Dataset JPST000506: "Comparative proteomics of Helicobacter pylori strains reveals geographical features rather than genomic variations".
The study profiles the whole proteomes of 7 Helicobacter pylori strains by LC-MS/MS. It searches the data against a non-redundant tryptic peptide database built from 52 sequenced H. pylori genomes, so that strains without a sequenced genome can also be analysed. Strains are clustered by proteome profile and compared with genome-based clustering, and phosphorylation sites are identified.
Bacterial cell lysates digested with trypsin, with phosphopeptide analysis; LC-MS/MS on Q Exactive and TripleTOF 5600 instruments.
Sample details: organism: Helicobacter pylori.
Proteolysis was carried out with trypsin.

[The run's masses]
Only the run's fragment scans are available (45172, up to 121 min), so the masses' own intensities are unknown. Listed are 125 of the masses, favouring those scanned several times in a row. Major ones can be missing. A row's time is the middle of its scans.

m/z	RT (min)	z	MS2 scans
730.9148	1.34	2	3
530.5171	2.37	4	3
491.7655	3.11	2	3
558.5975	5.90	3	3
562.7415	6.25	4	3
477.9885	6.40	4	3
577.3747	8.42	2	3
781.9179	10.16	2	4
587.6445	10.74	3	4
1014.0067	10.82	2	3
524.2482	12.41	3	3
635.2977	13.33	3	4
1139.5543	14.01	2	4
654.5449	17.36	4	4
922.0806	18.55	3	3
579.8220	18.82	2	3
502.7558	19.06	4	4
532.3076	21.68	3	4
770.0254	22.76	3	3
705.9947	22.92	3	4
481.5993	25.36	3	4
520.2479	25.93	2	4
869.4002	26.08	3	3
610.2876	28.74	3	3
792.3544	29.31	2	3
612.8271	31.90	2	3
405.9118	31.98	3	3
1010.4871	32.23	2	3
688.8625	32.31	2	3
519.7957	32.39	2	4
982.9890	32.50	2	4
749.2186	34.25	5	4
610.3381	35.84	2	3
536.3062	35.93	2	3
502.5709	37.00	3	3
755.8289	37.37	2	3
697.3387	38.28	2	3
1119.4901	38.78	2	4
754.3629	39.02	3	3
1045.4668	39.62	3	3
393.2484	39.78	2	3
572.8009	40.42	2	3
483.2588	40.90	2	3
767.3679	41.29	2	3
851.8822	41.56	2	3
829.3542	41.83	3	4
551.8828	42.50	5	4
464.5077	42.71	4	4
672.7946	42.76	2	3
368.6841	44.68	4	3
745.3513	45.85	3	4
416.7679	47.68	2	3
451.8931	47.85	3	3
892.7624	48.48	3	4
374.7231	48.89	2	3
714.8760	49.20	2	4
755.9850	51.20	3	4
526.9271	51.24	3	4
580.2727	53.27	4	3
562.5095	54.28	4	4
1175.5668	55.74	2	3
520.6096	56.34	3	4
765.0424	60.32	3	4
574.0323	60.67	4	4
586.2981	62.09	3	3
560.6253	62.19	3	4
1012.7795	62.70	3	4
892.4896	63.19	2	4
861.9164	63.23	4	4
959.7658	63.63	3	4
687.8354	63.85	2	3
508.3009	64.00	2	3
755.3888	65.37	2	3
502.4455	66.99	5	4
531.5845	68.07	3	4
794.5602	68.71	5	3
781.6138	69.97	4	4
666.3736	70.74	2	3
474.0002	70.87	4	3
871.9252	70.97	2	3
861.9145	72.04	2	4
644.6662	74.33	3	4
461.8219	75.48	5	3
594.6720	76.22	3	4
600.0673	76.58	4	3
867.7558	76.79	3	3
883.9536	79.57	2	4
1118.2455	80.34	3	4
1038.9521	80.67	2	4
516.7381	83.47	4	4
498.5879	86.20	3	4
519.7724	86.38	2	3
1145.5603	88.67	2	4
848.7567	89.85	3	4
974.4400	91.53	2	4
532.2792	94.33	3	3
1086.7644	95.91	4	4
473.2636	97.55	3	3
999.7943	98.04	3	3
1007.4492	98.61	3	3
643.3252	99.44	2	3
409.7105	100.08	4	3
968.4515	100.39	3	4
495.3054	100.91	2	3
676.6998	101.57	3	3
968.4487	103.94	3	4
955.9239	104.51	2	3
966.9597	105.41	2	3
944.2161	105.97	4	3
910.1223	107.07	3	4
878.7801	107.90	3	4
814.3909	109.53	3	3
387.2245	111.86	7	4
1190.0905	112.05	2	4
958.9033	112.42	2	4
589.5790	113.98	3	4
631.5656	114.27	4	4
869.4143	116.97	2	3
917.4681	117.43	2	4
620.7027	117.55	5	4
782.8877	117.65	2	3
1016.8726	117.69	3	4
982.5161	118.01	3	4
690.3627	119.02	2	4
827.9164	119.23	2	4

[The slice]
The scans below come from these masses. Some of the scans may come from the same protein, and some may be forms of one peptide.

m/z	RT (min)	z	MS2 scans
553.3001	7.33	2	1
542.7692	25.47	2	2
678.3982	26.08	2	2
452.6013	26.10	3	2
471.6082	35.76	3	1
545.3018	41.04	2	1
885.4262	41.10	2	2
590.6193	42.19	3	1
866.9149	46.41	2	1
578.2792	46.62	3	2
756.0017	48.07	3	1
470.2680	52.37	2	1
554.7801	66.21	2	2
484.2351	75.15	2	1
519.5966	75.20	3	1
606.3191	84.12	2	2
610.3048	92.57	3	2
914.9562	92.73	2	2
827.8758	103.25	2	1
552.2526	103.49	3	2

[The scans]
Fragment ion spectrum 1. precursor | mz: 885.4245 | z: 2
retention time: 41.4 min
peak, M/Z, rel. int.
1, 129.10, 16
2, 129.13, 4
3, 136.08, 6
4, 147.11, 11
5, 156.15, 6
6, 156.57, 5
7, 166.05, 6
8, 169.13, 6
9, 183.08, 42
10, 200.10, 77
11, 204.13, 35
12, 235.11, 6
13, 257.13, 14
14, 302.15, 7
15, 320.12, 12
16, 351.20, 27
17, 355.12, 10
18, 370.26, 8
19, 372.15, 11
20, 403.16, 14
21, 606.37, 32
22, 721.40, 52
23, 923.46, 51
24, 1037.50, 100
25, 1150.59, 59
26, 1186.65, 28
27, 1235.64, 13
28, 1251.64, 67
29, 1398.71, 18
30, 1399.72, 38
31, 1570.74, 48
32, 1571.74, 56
Peptide: AQGDFTINSDDRVFGK - 0.99
Protein: a variant or close relative of NADH-quinone oxidoreductase subunit G (F7218_03820, A0A7K1P0K7)
What each peak is: y1 = 147.11; y2 = 204.13; y3 = 351.20; y5 = 606.37; y6 = 721.40; y8 = 923.46; y9 = 1037.50; y10 = 1150.59; y11 = 1251.64; y12 = 1398.71; y14 = 1570.74; b2 = 200.10; b3 = 257.13; b4 = 372.15; y1-H2O = 129.10; b2-NH3 = 183.08; b4-NH3 = 355.12; internal-GDF = 320.12; y14 isotope = 1571.74

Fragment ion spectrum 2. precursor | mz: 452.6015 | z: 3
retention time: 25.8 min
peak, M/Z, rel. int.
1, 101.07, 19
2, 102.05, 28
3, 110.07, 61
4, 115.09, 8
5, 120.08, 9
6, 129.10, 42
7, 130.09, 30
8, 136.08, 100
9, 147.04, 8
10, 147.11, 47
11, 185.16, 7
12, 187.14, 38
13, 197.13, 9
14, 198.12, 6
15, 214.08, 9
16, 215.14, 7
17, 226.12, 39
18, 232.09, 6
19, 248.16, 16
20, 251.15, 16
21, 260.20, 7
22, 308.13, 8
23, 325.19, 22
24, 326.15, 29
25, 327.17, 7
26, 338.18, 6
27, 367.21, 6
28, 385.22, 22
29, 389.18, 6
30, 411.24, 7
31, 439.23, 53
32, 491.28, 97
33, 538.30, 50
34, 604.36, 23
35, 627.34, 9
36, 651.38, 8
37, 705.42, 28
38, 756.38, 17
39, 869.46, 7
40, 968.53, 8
Peptide: TSHLVITIGSSIK - 0.99
Protein: NADH-quinone oxidoreductase subunit G (F7218_03820, A0A7K1P0K7)
What each peak is: y1 = 147.11; y2 = 260.20; y5 = 491.28; y6 = 604.36; y7 = 705.42; b3 = 326.15; b4 = 439.23; b5 = 538.30; b6 = 651.38; y1-H2O = 129.10; y1-NH3 = 130.09; b3-H2O = 308.13; a4 = 411.24; internal-IT-CO = 187.14; internal-IT-H2O = 197.13; internal-GSS-H2O = 214.08; internal-IT = 215.14; internal-GSS = 232.09; internal-HL = 251.15; internal-SHL = 338.18; H immonium = 110.07
Looks chimeric with: YPQVLEEIHTK/3 at m/z 452.91, with y2 = 248.16; y3 = 385.22; b3 = 389.18; y5 = 627.34; y6 = 756.38

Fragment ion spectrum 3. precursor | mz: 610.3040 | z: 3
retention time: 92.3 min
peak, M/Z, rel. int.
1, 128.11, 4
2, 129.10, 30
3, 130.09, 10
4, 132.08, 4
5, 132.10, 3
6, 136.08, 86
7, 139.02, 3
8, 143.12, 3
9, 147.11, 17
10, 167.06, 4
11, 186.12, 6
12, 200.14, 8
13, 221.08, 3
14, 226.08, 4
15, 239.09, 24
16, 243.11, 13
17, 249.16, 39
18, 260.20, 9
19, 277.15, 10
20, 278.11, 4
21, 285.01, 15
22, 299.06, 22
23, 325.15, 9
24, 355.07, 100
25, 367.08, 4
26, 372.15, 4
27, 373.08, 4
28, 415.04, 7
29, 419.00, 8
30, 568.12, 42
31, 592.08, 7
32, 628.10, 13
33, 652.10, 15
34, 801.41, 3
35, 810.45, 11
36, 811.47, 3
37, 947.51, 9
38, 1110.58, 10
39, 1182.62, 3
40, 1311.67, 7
Peptide: IYNQEAYHFQQFLK - 0.90
Protein: NADH-quinone oxidoreductase subunit G (F7218_03820, A0A7K1P0K7)
What each peak is: y1 = 147.11; y2 = 260.20; y6 = 810.45; y7 = 947.51; y8 = 1110.58; b2 = 277.15; y1-H2O = 129.10; y1-NH3 = 130.09; a2 = 249.16; internal-NQE = 372.15; Y immonium = 136.08

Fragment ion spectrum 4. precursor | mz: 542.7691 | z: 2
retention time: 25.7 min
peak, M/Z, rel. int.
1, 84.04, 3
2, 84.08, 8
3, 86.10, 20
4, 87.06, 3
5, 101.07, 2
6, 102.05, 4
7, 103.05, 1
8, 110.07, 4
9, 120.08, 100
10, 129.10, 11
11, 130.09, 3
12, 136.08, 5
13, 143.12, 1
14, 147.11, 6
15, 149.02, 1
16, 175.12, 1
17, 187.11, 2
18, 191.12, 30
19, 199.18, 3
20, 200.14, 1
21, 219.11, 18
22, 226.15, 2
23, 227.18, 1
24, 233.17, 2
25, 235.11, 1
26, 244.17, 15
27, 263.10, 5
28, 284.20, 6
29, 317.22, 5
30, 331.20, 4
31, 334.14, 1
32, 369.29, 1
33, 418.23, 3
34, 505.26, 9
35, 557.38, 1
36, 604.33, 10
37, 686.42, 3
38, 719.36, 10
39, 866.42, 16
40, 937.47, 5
Peptide: FAFDVSSSPK - 0.99
Protein: NADH-quinone oxidoreductase subunit G (F7218_03820, A0A7K1P0K7)
What each peak is: y1 = 147.11; y2 = 244.17; y3 = 331.20; y4 = 418.23; y5 = 505.26; y6 = 604.33; y7 = 719.36; y8 = 866.42; y9 = 937.47; b2 = 219.11; y1-H2O = 129.10; y1-NH3 = 130.09; y2-H2O = 226.15; a2 = 191.12; internal-VS = 187.11; internal-FD-CO = 235.11; internal-FD = 263.10; internal-AFD = 334.14; K-NH3 immonium = 84.08; F immonium = 120.08

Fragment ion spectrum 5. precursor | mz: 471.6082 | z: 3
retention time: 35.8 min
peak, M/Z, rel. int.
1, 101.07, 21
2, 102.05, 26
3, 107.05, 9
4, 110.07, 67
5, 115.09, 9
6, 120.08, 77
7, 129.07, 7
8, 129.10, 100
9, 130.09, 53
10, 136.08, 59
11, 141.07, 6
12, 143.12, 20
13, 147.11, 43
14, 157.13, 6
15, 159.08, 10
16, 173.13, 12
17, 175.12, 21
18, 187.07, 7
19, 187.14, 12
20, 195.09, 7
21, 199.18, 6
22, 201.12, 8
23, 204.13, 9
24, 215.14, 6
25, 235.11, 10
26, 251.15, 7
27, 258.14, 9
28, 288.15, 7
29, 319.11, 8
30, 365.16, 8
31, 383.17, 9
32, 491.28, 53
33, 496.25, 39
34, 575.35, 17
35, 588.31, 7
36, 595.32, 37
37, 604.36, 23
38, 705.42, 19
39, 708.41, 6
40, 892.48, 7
Against scan 2, the neutral mass is about 57.02 Da heavier. The peaks in common include scan 2's y1, y5, y6 and y7. Moved by the same mass: scan 2's b3 to 383.17, b4 to 496.25, b5 to 595.32, b6 to 708.41.
Peptide: [Carbamidomethyl]-TSHLVITIGSSIK - 0.65 or TSH[Carbamidomethyl]LVITIGSSIK - 0.20
The peaks do not settle the modification site.
Protein: NADH-quinone oxidoreductase subunit G (F7218_03820, A0A7K1P0K7)
What each peak is (first sequence): y1 = 147.11; y5 = 491.28; y6 = 604.36; y7 = 705.42; b1 = 159.08; b3 = 383.17; b4 = 496.25; b5 = 595.32; b6 = 708.41; y1-H2O = 129.10; y1-NH3 = 130.09; y11-H2O^2+ = 575.35; b3-H2O = 365.16; internal-SI-CO = 173.13; internal-IT-CO = 187.14; internal-SI = 201.12; internal-IT = 215.14; internal-HL = 251.15; internal-IGS = 258.14; H immonium = 110.07

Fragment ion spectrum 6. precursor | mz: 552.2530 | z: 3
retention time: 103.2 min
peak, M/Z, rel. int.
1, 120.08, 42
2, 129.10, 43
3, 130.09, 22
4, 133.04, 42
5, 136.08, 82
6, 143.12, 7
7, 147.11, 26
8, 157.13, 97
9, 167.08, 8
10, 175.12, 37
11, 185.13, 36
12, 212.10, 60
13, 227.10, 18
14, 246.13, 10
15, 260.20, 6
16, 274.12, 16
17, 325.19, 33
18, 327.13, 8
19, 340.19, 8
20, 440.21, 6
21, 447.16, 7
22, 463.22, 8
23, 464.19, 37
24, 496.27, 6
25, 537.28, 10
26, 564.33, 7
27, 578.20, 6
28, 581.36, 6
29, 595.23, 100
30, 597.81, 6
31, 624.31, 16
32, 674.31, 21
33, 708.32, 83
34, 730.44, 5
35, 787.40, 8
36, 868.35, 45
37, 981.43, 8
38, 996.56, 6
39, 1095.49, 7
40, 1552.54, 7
Peptide: ALYDPNLC[Carbamidomethyl]IMC[Carbamidomethyl]ER - 0.99
Protein: NADH-quinone oxidoreductase subunit G (F7218_03820, A0A7K1P0K7)
What each peak is: y1 = 175.12; y3 = 464.19; y4 = 595.23; y5 = 708.32; y6 = 868.35; y7 = 981.43; b2 = 185.13; b4 = 463.22; b6 = 674.31; b7 = 787.40; y3-NH3 = 447.16; y4-NH3 = 578.20; a2 = 157.13; internal-PN = 212.10; internal-LC[Carbamidomethyl]-CO = 246.13; internal-LC[Carbamidomethyl] = 274.12; internal-PNL = 325.19; internal-DPN = 327.13; C(cam) immonium = 133.04; Y immonium = 136.08

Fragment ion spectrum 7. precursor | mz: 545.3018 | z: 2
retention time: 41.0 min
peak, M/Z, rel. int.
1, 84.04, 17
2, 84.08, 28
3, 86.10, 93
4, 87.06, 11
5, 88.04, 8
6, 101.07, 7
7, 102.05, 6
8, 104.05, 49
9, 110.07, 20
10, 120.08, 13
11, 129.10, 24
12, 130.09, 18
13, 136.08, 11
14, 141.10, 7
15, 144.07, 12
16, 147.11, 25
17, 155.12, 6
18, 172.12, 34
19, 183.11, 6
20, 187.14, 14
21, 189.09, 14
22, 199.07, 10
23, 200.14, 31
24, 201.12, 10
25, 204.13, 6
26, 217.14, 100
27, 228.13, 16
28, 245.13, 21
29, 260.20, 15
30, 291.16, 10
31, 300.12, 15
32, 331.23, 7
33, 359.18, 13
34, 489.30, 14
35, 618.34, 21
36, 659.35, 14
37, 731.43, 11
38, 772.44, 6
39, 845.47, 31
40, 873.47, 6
Peptide: MLNIESAALK - 0.50 or MINIESAALK - 0.50
I/L variants: identical fragment masses.
Protein: NADH-quinone oxidoreductase subunit G (F7218_03820, A0A7K1P0K7)
What each peak is (first sequence): y1 = 147.11; y2 = 260.20; y3 = 331.23; y5 = 489.30; y6 = 618.34; y7 = 731.43; y8 = 845.47; b2 = 245.13; b3 = 359.18; y1-H2O = 129.10; y1-NH3 = 130.09; a2 = 217.14; internal-LN-CO = 200.14; internal-LN = 228.13; E-H2O immonium = 84.04; K-NH3 immonium = 84.08; L/I immonium = 86.10; N immonium = 87.06; E immonium = 102.05; M immonium = 104.05

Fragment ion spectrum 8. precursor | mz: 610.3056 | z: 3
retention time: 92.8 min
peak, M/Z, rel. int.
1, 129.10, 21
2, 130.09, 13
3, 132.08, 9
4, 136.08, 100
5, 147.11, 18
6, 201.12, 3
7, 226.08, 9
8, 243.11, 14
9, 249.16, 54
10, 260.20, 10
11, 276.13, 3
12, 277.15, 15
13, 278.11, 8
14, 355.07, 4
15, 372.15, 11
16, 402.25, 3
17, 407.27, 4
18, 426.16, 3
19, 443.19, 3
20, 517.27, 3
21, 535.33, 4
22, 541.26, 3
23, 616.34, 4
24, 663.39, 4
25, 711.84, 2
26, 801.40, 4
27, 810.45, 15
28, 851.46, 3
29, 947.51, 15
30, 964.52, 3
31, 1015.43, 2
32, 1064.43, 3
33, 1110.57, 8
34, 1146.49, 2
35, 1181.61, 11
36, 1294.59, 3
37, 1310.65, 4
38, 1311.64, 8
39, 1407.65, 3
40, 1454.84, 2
The same precursor as scan 3. The peaks in common include scan 3's b2, y1, y2, y6, y7 and y8.
Peptide: IYNQEAYHFQQFLK - 0.99
Protein: NADH-quinone oxidoreductase subunit G (F7218_03820, A0A7K1P0K7)
What each peak is: y1 = 147.11; y2 = 260.20; y3 = 407.27; y4 = 535.33; y5 = 663.39; y6 = 810.45; y7 = 947.51; y8 = 1110.57; y9 = 1181.61; y10 = 1310.65; b2 = 277.15; b10 = 1294.59; y1-H2O = 129.10; y1-NH3 = 130.09; a2 = 249.16; internal-NQ = 243.11; internal-FQ = 276.13; internal-YN = 278.11; internal-NQE = 372.15; internal-NQEA = 443.19; internal-QQFL = 517.27; Y immonium = 136.08

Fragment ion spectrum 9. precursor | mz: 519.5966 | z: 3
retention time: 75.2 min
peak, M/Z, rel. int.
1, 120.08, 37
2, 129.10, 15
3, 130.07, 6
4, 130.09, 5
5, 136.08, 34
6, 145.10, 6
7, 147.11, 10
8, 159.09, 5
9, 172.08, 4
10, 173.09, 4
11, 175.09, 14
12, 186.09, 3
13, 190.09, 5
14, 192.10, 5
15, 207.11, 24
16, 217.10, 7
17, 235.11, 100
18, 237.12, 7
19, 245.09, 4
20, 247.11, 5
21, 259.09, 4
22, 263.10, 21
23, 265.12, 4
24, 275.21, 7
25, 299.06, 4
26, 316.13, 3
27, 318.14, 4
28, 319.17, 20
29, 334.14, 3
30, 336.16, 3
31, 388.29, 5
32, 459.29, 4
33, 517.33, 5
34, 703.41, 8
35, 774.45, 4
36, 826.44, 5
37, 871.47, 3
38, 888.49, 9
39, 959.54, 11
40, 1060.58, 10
Peptide: DFAYTANAWELKK - 0.99
Protein: NADH-quinone oxidoreductase subunit G (F7218_03820, A0A7K1P0K7)
What each peak is: y1 = 147.11; y2 = 275.21; y3 = 388.29; y4 = 517.33; y5 = 703.41; y6 = 774.45; y7 = 888.49; y8 = 959.54; y9 = 1060.58; b2 = 263.10; b3 = 334.14; y1-H2O = 129.10; y1-NH3 = 130.09; y7-NH3 = 871.47; b2-H2O = 245.09; b3-H2O = 316.13; a2 = 235.11; internal-TA-CO = 145.10; internal-TA = 173.09; internal-AN = 186.09; internal-YT-CO = 237.12; internal-YT-H2O = 247.11; internal-YT = 265.12; internal-AYT-H2O = 318.14; internal-AYT = 336.16; F immonium = 120.08; Y immonium = 136.08; W immonium = 159.09

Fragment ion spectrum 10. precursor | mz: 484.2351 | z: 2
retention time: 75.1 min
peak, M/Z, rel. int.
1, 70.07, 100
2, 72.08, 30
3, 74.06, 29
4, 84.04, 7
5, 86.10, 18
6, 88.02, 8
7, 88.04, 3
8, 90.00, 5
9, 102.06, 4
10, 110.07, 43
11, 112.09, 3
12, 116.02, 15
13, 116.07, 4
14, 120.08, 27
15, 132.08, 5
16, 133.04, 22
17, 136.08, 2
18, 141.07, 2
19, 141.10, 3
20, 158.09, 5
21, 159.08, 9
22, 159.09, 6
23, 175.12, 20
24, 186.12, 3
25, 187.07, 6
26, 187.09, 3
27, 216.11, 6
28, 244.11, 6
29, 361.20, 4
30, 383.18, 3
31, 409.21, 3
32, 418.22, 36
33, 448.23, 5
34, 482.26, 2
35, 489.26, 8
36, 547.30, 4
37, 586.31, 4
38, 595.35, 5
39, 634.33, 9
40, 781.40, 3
Peptide: DAFSVWSR - 0.98
Protein: NADH-quinone oxidoreductase subunit G (F7218_03820, A0A7K1P0K7)
What each peak is: y1 = 175.12; y3 = 448.23; y4 = 547.30; y5 = 634.33; y6 = 781.40; b2 = 187.07; y1-NH3 = 158.09; a1 = 88.04; a2 = 159.08; V immonium = 72.08; R-NH3 immonium = 112.09; F immonium = 120.08; W immonium = 159.09

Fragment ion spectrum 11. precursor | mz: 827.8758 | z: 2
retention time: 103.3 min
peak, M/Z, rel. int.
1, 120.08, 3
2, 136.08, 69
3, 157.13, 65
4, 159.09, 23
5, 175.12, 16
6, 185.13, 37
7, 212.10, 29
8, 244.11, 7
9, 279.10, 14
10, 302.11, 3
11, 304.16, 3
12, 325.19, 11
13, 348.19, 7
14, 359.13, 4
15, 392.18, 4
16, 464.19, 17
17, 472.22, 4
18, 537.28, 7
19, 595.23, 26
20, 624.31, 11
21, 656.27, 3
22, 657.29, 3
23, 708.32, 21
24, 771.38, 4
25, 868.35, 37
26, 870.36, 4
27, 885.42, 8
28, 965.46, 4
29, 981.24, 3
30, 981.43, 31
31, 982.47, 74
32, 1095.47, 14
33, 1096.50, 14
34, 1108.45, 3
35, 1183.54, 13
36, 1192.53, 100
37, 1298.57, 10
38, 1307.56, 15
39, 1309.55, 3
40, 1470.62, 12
The same neutral mass as scan 6, at another charge and at about the same time. Shared peaks include scan 6's b2, y1, y3, y4, y5, y6 and y7.
Peptide: ALYDPNLC[Carbamidomethyl]IMC[Carbamidomethyl]ER - 0.99
Protein: NADH-quinone oxidoreductase subunit G (F7218_03820, A0A7K1P0K7)
What each peak is: y1 = 175.12; y2 = 304.16; y3 = 464.19; y4 = 595.23; y5 = 708.32; y6 = 868.35; y7 = 981.43; y8 = 1095.47; y9 = 1192.53; y10 = 1307.56; y11 = 1470.62; b2 = 185.13; b3 = 348.19; b6-NH3 = 657.29; a2 = 157.13; internal-PN = 212.10; internal-YD = 279.10; internal-PNL = 325.19; internal-LYD = 392.18; Y immonium = 136.08
Looks chimeric with: IGWDSNPNFSGTGFR/2 at m/z 827.88, with b4 = 472.22; y5 = 537.28; y6 = 624.31; y7 = 771.38; y8 = 885.42; y9 = 982.47; y11 = 1183.54; y12 = 1298.57

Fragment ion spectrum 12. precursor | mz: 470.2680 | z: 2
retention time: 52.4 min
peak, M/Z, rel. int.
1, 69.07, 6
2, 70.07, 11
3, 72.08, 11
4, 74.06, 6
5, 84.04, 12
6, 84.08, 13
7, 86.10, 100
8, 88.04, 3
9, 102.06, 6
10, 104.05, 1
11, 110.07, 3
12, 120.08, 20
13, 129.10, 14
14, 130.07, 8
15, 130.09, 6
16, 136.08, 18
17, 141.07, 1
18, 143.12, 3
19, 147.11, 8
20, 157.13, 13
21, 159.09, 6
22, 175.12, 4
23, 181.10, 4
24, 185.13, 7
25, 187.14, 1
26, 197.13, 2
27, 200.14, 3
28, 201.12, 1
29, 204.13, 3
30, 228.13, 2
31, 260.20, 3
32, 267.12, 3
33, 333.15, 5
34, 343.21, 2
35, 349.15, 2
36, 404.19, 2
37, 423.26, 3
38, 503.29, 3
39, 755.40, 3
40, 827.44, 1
Peptide: IAFNAYLK - 0.95
Protein: NADH-quinone oxidoreductase subunit G (F7218_03820, A0A7K1P0K7)
What each peak is: y1 = 147.11; y2 = 260.20; y3 = 423.26; y6 = 755.40; b2 = 185.13; y1-H2O = 129.10; y1-NH3 = 130.09; a2 = 157.13; internal-AFN = 333.15; internal-NAY = 349.15; internal-AFNA = 404.19; K-NH3 immonium = 84.08; L/I immonium = 86.10; F immonium = 120.08; Y immonium = 136.08

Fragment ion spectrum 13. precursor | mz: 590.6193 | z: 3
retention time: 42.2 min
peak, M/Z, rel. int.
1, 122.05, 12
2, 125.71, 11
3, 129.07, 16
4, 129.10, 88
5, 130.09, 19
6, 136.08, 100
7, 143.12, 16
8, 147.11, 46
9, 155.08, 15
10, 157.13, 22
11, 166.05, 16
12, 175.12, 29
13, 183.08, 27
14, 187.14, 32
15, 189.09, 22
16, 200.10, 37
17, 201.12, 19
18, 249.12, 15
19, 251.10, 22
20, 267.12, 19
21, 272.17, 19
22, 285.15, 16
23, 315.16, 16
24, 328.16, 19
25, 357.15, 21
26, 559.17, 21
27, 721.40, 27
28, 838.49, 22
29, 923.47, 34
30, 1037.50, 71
Same neutral mass as scan 1, at another charge. The peaks in common include that scan's b2, y1, y6, y8 and y9.
Peptide: AQGDFTINSDDRVFGK - 0.90
Protein: a variant or close relative of NADH-quinone oxidoreductase subunit G (F7218_03820, A0A7K1P0K7)
What each peak is: y1 = 147.11; y6 = 721.40; y8 = 923.47; y9 = 1037.50; b2 = 200.10; y1-H2O = 129.10; y1-NH3 = 130.09; b2-NH3 = 183.08

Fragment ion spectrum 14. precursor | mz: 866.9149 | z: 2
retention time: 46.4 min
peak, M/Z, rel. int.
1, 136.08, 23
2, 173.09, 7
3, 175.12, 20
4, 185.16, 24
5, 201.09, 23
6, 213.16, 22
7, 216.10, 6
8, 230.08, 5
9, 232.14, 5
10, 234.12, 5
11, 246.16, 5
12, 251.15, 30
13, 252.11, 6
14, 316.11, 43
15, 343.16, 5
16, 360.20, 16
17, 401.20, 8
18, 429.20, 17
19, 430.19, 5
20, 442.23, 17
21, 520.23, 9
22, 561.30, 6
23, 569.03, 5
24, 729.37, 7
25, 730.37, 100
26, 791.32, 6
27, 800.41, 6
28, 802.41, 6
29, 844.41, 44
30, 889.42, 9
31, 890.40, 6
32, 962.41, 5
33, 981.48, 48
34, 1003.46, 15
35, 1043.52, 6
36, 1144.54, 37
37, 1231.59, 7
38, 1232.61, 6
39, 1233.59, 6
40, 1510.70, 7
Peptide: VLNDFYHNPIC[Carbamidomethyl]GAGR - 0.99
Protein: NADH-quinone oxidoreductase subunit G (F7218_03820, A0A7K1P0K7)
What each peak is: y1 = 175.12; y2 = 232.14; y4 = 360.20; y5 = 520.23; y7 = 730.37; y8 = 844.41; y9 = 981.48; y10 = 1144.54; b2 = 213.16; b4 = 442.23; b7 = 889.42; b8 = 1003.46; a2 = 185.16; internal-ND = 230.08; internal-HN = 252.11; internal-LND = 343.16; Y immonium = 136.08

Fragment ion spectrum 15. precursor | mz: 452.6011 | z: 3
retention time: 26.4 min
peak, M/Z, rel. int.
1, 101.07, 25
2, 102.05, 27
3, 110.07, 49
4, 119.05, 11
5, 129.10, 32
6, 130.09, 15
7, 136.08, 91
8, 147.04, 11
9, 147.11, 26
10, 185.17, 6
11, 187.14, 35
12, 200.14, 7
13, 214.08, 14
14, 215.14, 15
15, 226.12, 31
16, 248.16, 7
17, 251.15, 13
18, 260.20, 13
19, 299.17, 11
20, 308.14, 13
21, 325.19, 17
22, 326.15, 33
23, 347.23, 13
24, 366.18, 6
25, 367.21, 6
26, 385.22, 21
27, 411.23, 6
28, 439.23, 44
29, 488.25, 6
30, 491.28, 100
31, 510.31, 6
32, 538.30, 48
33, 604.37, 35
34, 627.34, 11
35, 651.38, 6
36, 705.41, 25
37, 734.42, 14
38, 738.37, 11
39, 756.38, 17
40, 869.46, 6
Same precursor as scan 2. Shared peaks include scan 2's b4, b5, b6, y1, y2, y5, y6 and y7.
Peptide: TSHLVITIGSSIK - 0.99
Protein: NADH-quinone oxidoreductase subunit G (F7218_03820, A0A7K1P0K7)
What each peak is: y1 = 147.11; y2 = 260.20; y3 = 347.23; y5 = 491.28; y6 = 604.37; y7 = 705.41; b3 = 326.15; b4 = 439.23; b5 = 538.30; b6 = 651.38; y1-H2O = 129.10; y1-NH3 = 130.09; b3-H2O = 308.14; b7-H2O = 734.42; a4 = 411.23; a5 = 510.31; internal-IT-CO = 187.14; internal-IT = 215.14; internal-HL = 251.15; H immonium = 110.07
Looks chimeric with: YPQVLEEIHTK/3 at m/z 452.91, with y2 = 248.16; y3 = 385.22; b4 = 488.25; y5 = 627.34; y6 = 756.38

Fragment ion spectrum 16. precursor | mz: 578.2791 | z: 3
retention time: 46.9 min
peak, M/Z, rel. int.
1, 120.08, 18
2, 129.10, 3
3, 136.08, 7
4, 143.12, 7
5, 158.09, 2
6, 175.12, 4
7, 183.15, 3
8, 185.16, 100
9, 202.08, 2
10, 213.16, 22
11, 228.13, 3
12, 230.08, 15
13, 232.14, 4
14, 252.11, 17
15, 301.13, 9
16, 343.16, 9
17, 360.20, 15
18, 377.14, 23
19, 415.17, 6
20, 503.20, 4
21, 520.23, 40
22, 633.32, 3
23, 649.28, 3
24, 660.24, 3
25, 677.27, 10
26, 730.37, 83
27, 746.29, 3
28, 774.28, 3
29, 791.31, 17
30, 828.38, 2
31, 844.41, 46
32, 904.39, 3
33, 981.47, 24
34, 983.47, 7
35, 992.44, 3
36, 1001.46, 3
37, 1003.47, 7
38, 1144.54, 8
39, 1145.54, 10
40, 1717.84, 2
Same neutral mass as scan 14, in a different charge state and at about the same time. Recurring here: that scan's y1, y2, y4, y5, y7, y8, y9 and y10.
Peptide: VLNDFYHNPIC[Carbamidomethyl]GAGR - 0.99
Protein: NADH-quinone oxidoreductase subunit G (F7218_03820, A0A7K1P0K7)
What each peak is: y1 = 175.12; y2 = 232.14; y4 = 360.20; y5 = 520.23; y6 = 633.32; y7 = 730.37; y8 = 844.41; y9 = 981.47; y10 = 1144.54; b2 = 213.16; b8 = 1003.47; y1-NH3 = 158.09; y5-NH3 = 503.20; a2 = 185.16; internal-ND-CO = 202.08; internal-LN = 228.13; internal-ND = 230.08; internal-HN = 252.11; internal-YH = 301.13; internal-LND = 343.16; internal-NDF = 377.14; internal-YHN = 415.17; F immonium = 120.08; Y immonium = 136.08; y10 isotope = 1145.54

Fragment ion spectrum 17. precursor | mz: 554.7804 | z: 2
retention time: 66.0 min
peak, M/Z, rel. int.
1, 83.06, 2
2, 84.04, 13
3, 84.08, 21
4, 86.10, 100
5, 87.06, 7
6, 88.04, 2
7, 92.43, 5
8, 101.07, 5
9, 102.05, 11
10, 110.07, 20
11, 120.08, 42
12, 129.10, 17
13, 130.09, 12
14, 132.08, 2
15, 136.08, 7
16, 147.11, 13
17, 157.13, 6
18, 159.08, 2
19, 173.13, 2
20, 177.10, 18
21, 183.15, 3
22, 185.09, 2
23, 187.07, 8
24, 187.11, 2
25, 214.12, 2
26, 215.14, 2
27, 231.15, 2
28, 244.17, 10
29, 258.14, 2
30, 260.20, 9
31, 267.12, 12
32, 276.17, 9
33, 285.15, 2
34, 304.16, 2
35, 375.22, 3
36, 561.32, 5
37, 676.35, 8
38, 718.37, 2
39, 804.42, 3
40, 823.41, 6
Peptide: EGVFDSVDLK - 0.99
Protein: NADH-quinone oxidoreductase subunit G (F7218_03820, A0A7K1P0K7)
What each peak is: y1 = 147.11; y2 = 260.20; y3 = 375.22; y5 = 561.32; y6 = 676.35; y7 = 823.41; b2 = 187.07; y1-H2O = 129.10; y1-NH3 = 130.09; a1 = 102.05; a2 = 159.08; a3 = 258.14; internal-SV = 187.11; internal-GVF = 304.16; E-H2O immonium = 84.04; K-NH3 immonium = 84.08; L/I immonium = 86.10; D immonium = 88.04; F immonium = 120.08

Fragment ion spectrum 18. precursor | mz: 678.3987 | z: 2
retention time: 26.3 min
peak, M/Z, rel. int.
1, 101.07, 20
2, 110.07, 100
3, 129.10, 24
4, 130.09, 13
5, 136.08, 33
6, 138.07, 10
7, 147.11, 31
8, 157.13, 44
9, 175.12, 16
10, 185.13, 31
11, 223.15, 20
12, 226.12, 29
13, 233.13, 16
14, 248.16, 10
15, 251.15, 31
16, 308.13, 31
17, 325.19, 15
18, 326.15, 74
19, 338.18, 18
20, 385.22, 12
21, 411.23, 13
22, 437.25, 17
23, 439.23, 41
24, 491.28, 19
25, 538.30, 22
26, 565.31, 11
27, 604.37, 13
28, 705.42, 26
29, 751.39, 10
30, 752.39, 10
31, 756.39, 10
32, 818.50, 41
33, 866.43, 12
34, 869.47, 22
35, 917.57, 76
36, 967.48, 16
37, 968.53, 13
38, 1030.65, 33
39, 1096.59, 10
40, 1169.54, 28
The same neutral mass as scan 2, at another charge. Shared peaks include scan 2's b3, b4, b5, y1, y5, y6 and y7.
Peptide: TSHLVITIGSSIK - 0.99
Protein: NADH-quinone oxidoreductase subunit G (F7218_03820, A0A7K1P0K7)
What each peak is: y1 = 147.11; y5 = 491.28; y6 = 604.37; y7 = 705.42; y8 = 818.50; y9 = 917.57; y10 = 1030.65; b3 = 326.15; b4 = 439.23; b5 = 538.30; b11 = 1096.59; y1-H2O = 129.10; y1-NH3 = 130.09; b3-H2O = 308.13; a4 = 411.23; internal-HL-CO = 223.15; internal-HL = 251.15; internal-SHL = 338.18; internal-SHLV = 437.25; H immonium = 110.07

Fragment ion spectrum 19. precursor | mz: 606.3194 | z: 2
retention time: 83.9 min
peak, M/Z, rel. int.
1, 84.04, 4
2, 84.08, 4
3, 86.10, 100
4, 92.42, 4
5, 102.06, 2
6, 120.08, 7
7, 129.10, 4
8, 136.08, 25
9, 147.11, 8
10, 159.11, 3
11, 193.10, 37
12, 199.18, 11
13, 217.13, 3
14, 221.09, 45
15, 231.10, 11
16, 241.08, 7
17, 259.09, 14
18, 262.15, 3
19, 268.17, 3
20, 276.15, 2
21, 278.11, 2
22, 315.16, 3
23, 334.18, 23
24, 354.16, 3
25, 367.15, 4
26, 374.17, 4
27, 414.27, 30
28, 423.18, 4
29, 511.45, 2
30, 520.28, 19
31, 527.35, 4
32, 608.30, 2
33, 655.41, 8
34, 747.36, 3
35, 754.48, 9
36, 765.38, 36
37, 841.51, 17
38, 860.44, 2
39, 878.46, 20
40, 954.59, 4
Peptide: GYLLGTSPFEK - 0.99
Protein: NADH-quinone oxidoreductase subunit G (F7218_03820, A0A7K1P0K7)
What each peak is: y1 = 147.11; y2 = 276.15; y4 = 520.28; y7 = 765.38; y8 = 878.46; b2 = 221.09; b3 = 334.18; y1-H2O = 129.10; y7-H2O = 747.36; a2 = 193.10; internal-PFE = 374.17; E-H2O immonium = 84.04; K-NH3 immonium = 84.08; L/I immonium = 86.10; E immonium = 102.06; F immonium = 120.08; Y immonium = 136.08
Looks chimeric with: EEISVQLPGIK/2 at m/z 606.85, with b2 = 259.09; y4 = 414.27; y5 = 527.35; y6 = 655.41; y7 = 754.48; y8 = 841.51

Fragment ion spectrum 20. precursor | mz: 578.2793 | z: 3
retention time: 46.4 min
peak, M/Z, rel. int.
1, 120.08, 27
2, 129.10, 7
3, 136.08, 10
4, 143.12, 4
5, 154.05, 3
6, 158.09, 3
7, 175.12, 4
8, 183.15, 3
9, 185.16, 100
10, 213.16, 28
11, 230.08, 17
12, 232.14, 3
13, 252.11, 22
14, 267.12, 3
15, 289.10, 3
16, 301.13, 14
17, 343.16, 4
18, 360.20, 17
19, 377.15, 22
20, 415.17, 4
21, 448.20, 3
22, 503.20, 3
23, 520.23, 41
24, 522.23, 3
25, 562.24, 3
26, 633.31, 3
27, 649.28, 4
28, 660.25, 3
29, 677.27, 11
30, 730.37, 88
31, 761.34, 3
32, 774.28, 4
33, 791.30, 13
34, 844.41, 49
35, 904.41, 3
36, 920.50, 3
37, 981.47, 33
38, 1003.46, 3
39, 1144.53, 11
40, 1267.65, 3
Same precursor as scan 16. The peaks in common include that scan's y2, y4, y5, y6, y7, y8, y9 and y10.
Peptide: VLNDFYHNPIC[Carbamidomethyl]GAGR - 0.99
Protein: NADH-quinone oxidoreductase subunit G (F7218_03820, A0A7K1P0K7)
What each peak is: y1 = 175.12; y2 = 232.14; y4 = 360.20; y5 = 520.23; y6 = 633.31; y7 = 730.37; y8 = 844.41; y9 = 981.47; y10 = 1144.53; b2 = 213.16; b8 = 1003.46; y1-NH3 = 158.09; y5-NH3 = 503.20; a2 = 185.16; internal-ND = 230.08; internal-HN = 252.11; internal-C[Carbamidomethyl]GA = 289.10; internal-YH = 301.13; internal-LND = 343.16; internal-NDF = 377.15; internal-YHN = 415.17; F immonium = 120.08; Y immonium = 136.08

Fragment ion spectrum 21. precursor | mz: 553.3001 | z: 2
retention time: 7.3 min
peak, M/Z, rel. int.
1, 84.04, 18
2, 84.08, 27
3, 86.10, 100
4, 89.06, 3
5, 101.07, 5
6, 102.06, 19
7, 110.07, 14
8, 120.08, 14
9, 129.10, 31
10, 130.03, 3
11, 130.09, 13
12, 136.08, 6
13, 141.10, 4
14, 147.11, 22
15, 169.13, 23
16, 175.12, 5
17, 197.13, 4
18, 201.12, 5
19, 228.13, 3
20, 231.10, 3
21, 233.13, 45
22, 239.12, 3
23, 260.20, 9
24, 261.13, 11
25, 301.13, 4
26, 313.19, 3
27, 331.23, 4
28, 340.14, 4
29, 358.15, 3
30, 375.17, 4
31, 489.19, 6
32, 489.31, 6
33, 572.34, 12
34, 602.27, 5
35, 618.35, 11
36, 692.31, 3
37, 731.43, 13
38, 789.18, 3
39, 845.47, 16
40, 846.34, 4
Peptide: M[Oxidation]LNIESAALK - 0.50 or M[Oxidation]INIESAALK - 0.50
I/L variants: identical fragment masses.
Protein: NADH-quinone oxidoreductase subunit G (F7218_03820, A0A7K1P0K7)
What each peak is (first sequence): y1 = 147.11; y2 = 260.20; y3 = 331.23; y5 = 489.31; y6 = 618.35; y7 = 731.43; y8 = 845.47; b2 = 261.13; b3 = 375.17; y1-H2O = 129.10; y1-NH3 = 130.09; b2-CH4SO = 197.13; a2 = 233.13; internal-LN = 228.13; E-H2O immonium = 84.04; K-NH3 immonium = 84.08; L/I immonium = 86.10; E immonium = 102.06
Looks chimeric with: HYGMLEDIQQNPSKPTNLK/4 at m/z 554.03, with b2 = 301.13; b3 = 358.15; b4 = 489.19; y5 = 572.34; b5 = 602.27

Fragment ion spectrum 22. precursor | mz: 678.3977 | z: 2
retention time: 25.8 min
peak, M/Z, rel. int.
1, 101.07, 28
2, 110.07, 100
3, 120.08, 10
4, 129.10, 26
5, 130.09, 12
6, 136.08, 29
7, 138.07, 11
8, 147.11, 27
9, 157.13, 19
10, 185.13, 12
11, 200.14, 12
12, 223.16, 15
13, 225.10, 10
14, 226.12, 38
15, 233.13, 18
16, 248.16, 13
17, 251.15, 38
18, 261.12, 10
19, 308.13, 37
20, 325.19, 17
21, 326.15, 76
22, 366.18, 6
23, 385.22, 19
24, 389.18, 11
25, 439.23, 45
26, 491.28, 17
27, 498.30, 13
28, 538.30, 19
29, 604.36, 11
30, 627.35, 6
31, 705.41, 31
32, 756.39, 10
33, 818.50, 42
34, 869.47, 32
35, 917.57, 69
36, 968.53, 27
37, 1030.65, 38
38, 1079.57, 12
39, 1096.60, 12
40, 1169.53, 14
The same neutral mass as scan 15, in a different charge state. Recurring here: scan 15's b3, b4, b5, y1, y5, y6 and y7.
Peptide: TSHLVITIGSSIK - 0.99
Protein: NADH-quinone oxidoreductase subunit G (F7218_03820, A0A7K1P0K7)
What each peak is: y1 = 147.11; y5 = 491.28; y6 = 604.36; y7 = 705.41; y8 = 818.50; y9 = 917.57; y10 = 1030.65; b3 = 326.15; b4 = 439.23; b5 = 538.30; b11 = 1096.60; y1-H2O = 129.10; y1-NH3 = 130.09; b3-H2O = 308.13; internal-HL-CO = 223.16; internal-SH = 225.10; internal-HL = 251.15; H immonium = 110.07
Looks chimeric with: YPQVLEEIHTK/2 at m/z 678.86, with y2 = 248.16; b2 = 261.12; y3 = 385.22; b3 = 389.18; y4 = 498.30; y5 = 627.35; y6 = 756.39; y7 = 869.47

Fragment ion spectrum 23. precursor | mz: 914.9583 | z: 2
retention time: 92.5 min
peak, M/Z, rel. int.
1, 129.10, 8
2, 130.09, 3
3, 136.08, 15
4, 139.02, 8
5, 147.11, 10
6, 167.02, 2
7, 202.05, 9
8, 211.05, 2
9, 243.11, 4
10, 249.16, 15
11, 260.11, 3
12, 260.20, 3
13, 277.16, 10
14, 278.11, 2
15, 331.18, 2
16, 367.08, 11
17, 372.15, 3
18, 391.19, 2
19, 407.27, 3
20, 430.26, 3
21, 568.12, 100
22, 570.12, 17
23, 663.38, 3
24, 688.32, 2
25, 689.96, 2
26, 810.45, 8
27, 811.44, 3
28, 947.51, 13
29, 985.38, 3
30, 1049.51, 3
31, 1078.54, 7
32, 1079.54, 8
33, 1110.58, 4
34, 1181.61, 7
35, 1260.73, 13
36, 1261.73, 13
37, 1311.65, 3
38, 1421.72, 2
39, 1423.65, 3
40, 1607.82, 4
Same neutral mass as scan 8, at another charge and at about the same time. Shared peaks include that scan's y1, y2, y3, y5, y6, y7, y8 and y9.
Peptide: IYNQEAYHFQQFLK - 0.99
Protein: NADH-quinone oxidoreductase subunit G (F7218_03820, A0A7K1P0K7)
What each peak is: y1 = 147.11; y2 = 260.20; y3 = 407.27; y5 = 663.38; y6 = 810.45; y7 = 947.51; y8 = 1110.58; y9 = 1181.61; b2 = 277.16; b3 = 391.19; y1-H2O = 129.10; y1-NH3 = 130.09; a2 = 249.16; internal-NQE = 372.15; Y immonium = 136.08

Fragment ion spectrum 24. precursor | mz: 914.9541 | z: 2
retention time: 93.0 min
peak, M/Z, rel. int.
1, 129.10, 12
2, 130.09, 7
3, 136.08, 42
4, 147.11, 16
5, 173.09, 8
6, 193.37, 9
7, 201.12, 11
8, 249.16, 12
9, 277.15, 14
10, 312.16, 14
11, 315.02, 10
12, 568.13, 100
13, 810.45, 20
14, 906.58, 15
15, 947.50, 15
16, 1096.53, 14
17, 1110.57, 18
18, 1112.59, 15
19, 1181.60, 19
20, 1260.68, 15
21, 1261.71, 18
Same neutral mass as scan 8, at another charge and at about the same time. Recurring here: that scan's b2, y1, y6, y7, y8 and y9.
Peptide: IYNQEAYHFQQFLK - 0.90
Protein: NADH-quinone oxidoreductase subunit G (F7218_03820, A0A7K1P0K7)
What each peak is: y1 = 147.11; y6 = 810.45; y7 = 947.50; y8 = 1110.57; y9 = 1181.60; b2 = 277.15; y1-H2O = 129.10; y1-NH3 = 130.09; a2 = 249.16; Y immonium = 136.08

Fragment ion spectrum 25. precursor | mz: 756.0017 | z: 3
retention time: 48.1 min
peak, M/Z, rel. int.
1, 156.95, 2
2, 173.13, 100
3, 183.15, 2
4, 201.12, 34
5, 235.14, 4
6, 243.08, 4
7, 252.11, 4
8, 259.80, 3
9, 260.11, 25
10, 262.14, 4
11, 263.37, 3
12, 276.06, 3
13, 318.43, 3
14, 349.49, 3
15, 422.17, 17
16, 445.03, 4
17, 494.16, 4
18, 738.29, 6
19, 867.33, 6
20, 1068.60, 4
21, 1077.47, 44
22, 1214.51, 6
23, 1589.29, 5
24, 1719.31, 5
Peptide: SIMQTYDVNHPLEC[Carbamidomethyl]GVC[Carbamidomethyl]DK - 0.90
Protein: NADH-quinone oxidoreductase subunit G (F7218_03820, A0A7K1P0K7)
What each peak is: y2 = 262.14; y3 = 422.17; y6 = 738.29; y7 = 867.33; y9 = 1077.47; y10 = 1214.51; b2 = 201.12; a2 = 173.13; internal-NH = 252.11; internal-MQ = 260.11; internal-C[Carbamidomethyl]D = 276.06

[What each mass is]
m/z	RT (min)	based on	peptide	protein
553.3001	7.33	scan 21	M[Oxidation]LNIESAALK (I or L uncertain)	NADH-quinone oxidoreductase subunit G (A0A7K1P0K7)
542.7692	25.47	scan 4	FAFDVSSSPK	NADH-quinone oxidoreductase subunit G (A0A7K1P0K7)
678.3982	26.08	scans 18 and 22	TSHLVITIGSSIK	NADH-quinone oxidoreductase subunit G (A0A7K1P0K7)
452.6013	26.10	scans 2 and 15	TSHLVITIGSSIK	NADH-quinone oxidoreductase subunit G (A0A7K1P0K7)
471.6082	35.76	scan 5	[Carbamidomethyl]-TSHLVITIGSSIK (site uncertain)	NADH-quinone oxidoreductase subunit G (A0A7K1P0K7)
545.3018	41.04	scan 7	MLNIESAALK (I or L uncertain)	NADH-quinone oxidoreductase subunit G (A0A7K1P0K7)
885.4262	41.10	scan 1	AQGDFTINSDDRVFGK	a variant or close relative of NADH-quinone oxidoreductase subunit G (A0A7K1P0K7)
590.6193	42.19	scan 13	AQGDFTINSDDRVFGK	a variant or close relative of NADH-quinone oxidoreductase subunit G (A0A7K1P0K7)
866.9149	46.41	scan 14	VLNDFYHNPIC[Carbamidomethyl]GAGR	NADH-quinone oxidoreductase subunit G (A0A7K1P0K7)
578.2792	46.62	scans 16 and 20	VLNDFYHNPIC[Carbamidomethyl]GAGR	NADH-quinone oxidoreductase subunit G (A0A7K1P0K7)
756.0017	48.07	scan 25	SIMQTYDVNHPLEC[Carbamidomethyl]GVC[Carbamidomethyl]DK	NADH-quinone oxidoreductase subunit G (A0A7K1P0K7)
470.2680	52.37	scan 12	IAFNAYLK	NADH-quinone oxidoreductase subunit G (A0A7K1P0K7)
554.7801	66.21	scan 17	EGVFDSVDLK	NADH-quinone oxidoreductase subunit G (A0A7K1P0K7)
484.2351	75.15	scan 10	DAFSVWSR	NADH-quinone oxidoreductase subunit G (A0A7K1P0K7)
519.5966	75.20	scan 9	DFAYTANAWELKK	NADH-quinone oxidoreductase subunit G (A0A7K1P0K7)
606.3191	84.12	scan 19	GYLLGTSPFEK	NADH-quinone oxidoreductase subunit G (A0A7K1P0K7)
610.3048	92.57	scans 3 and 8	IYNQEAYHFQQFLK	NADH-quinone oxidoreductase subunit G (A0A7K1P0K7)
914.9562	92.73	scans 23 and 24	IYNQEAYHFQQFLK	NADH-quinone oxidoreductase subunit G (A0A7K1P0K7)
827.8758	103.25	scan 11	ALYDPNLC[Carbamidomethyl]IMC[Carbamidomethyl]ER	NADH-quinone oxidoreductase subunit G (A0A7K1P0K7)
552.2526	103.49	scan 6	ALYDPNLC[Carbamidomethyl]IMC[Carbamidomethyl]ER	NADH-quinone oxidoreductase subunit G (A0A7K1P0K7)

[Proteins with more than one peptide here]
- Scans 1, 2, 3, 4, 5, 6, 7, 8, 9, 10, 11, 12, 13, 14, 15, 16, 17, 18, 19, 20, 21, 22, 23, 24 and 25: 13 peptides of NADH-quinone oxidoreductase subunit G (F7218_03820, A0A7K1P0K7) or of its close relatives.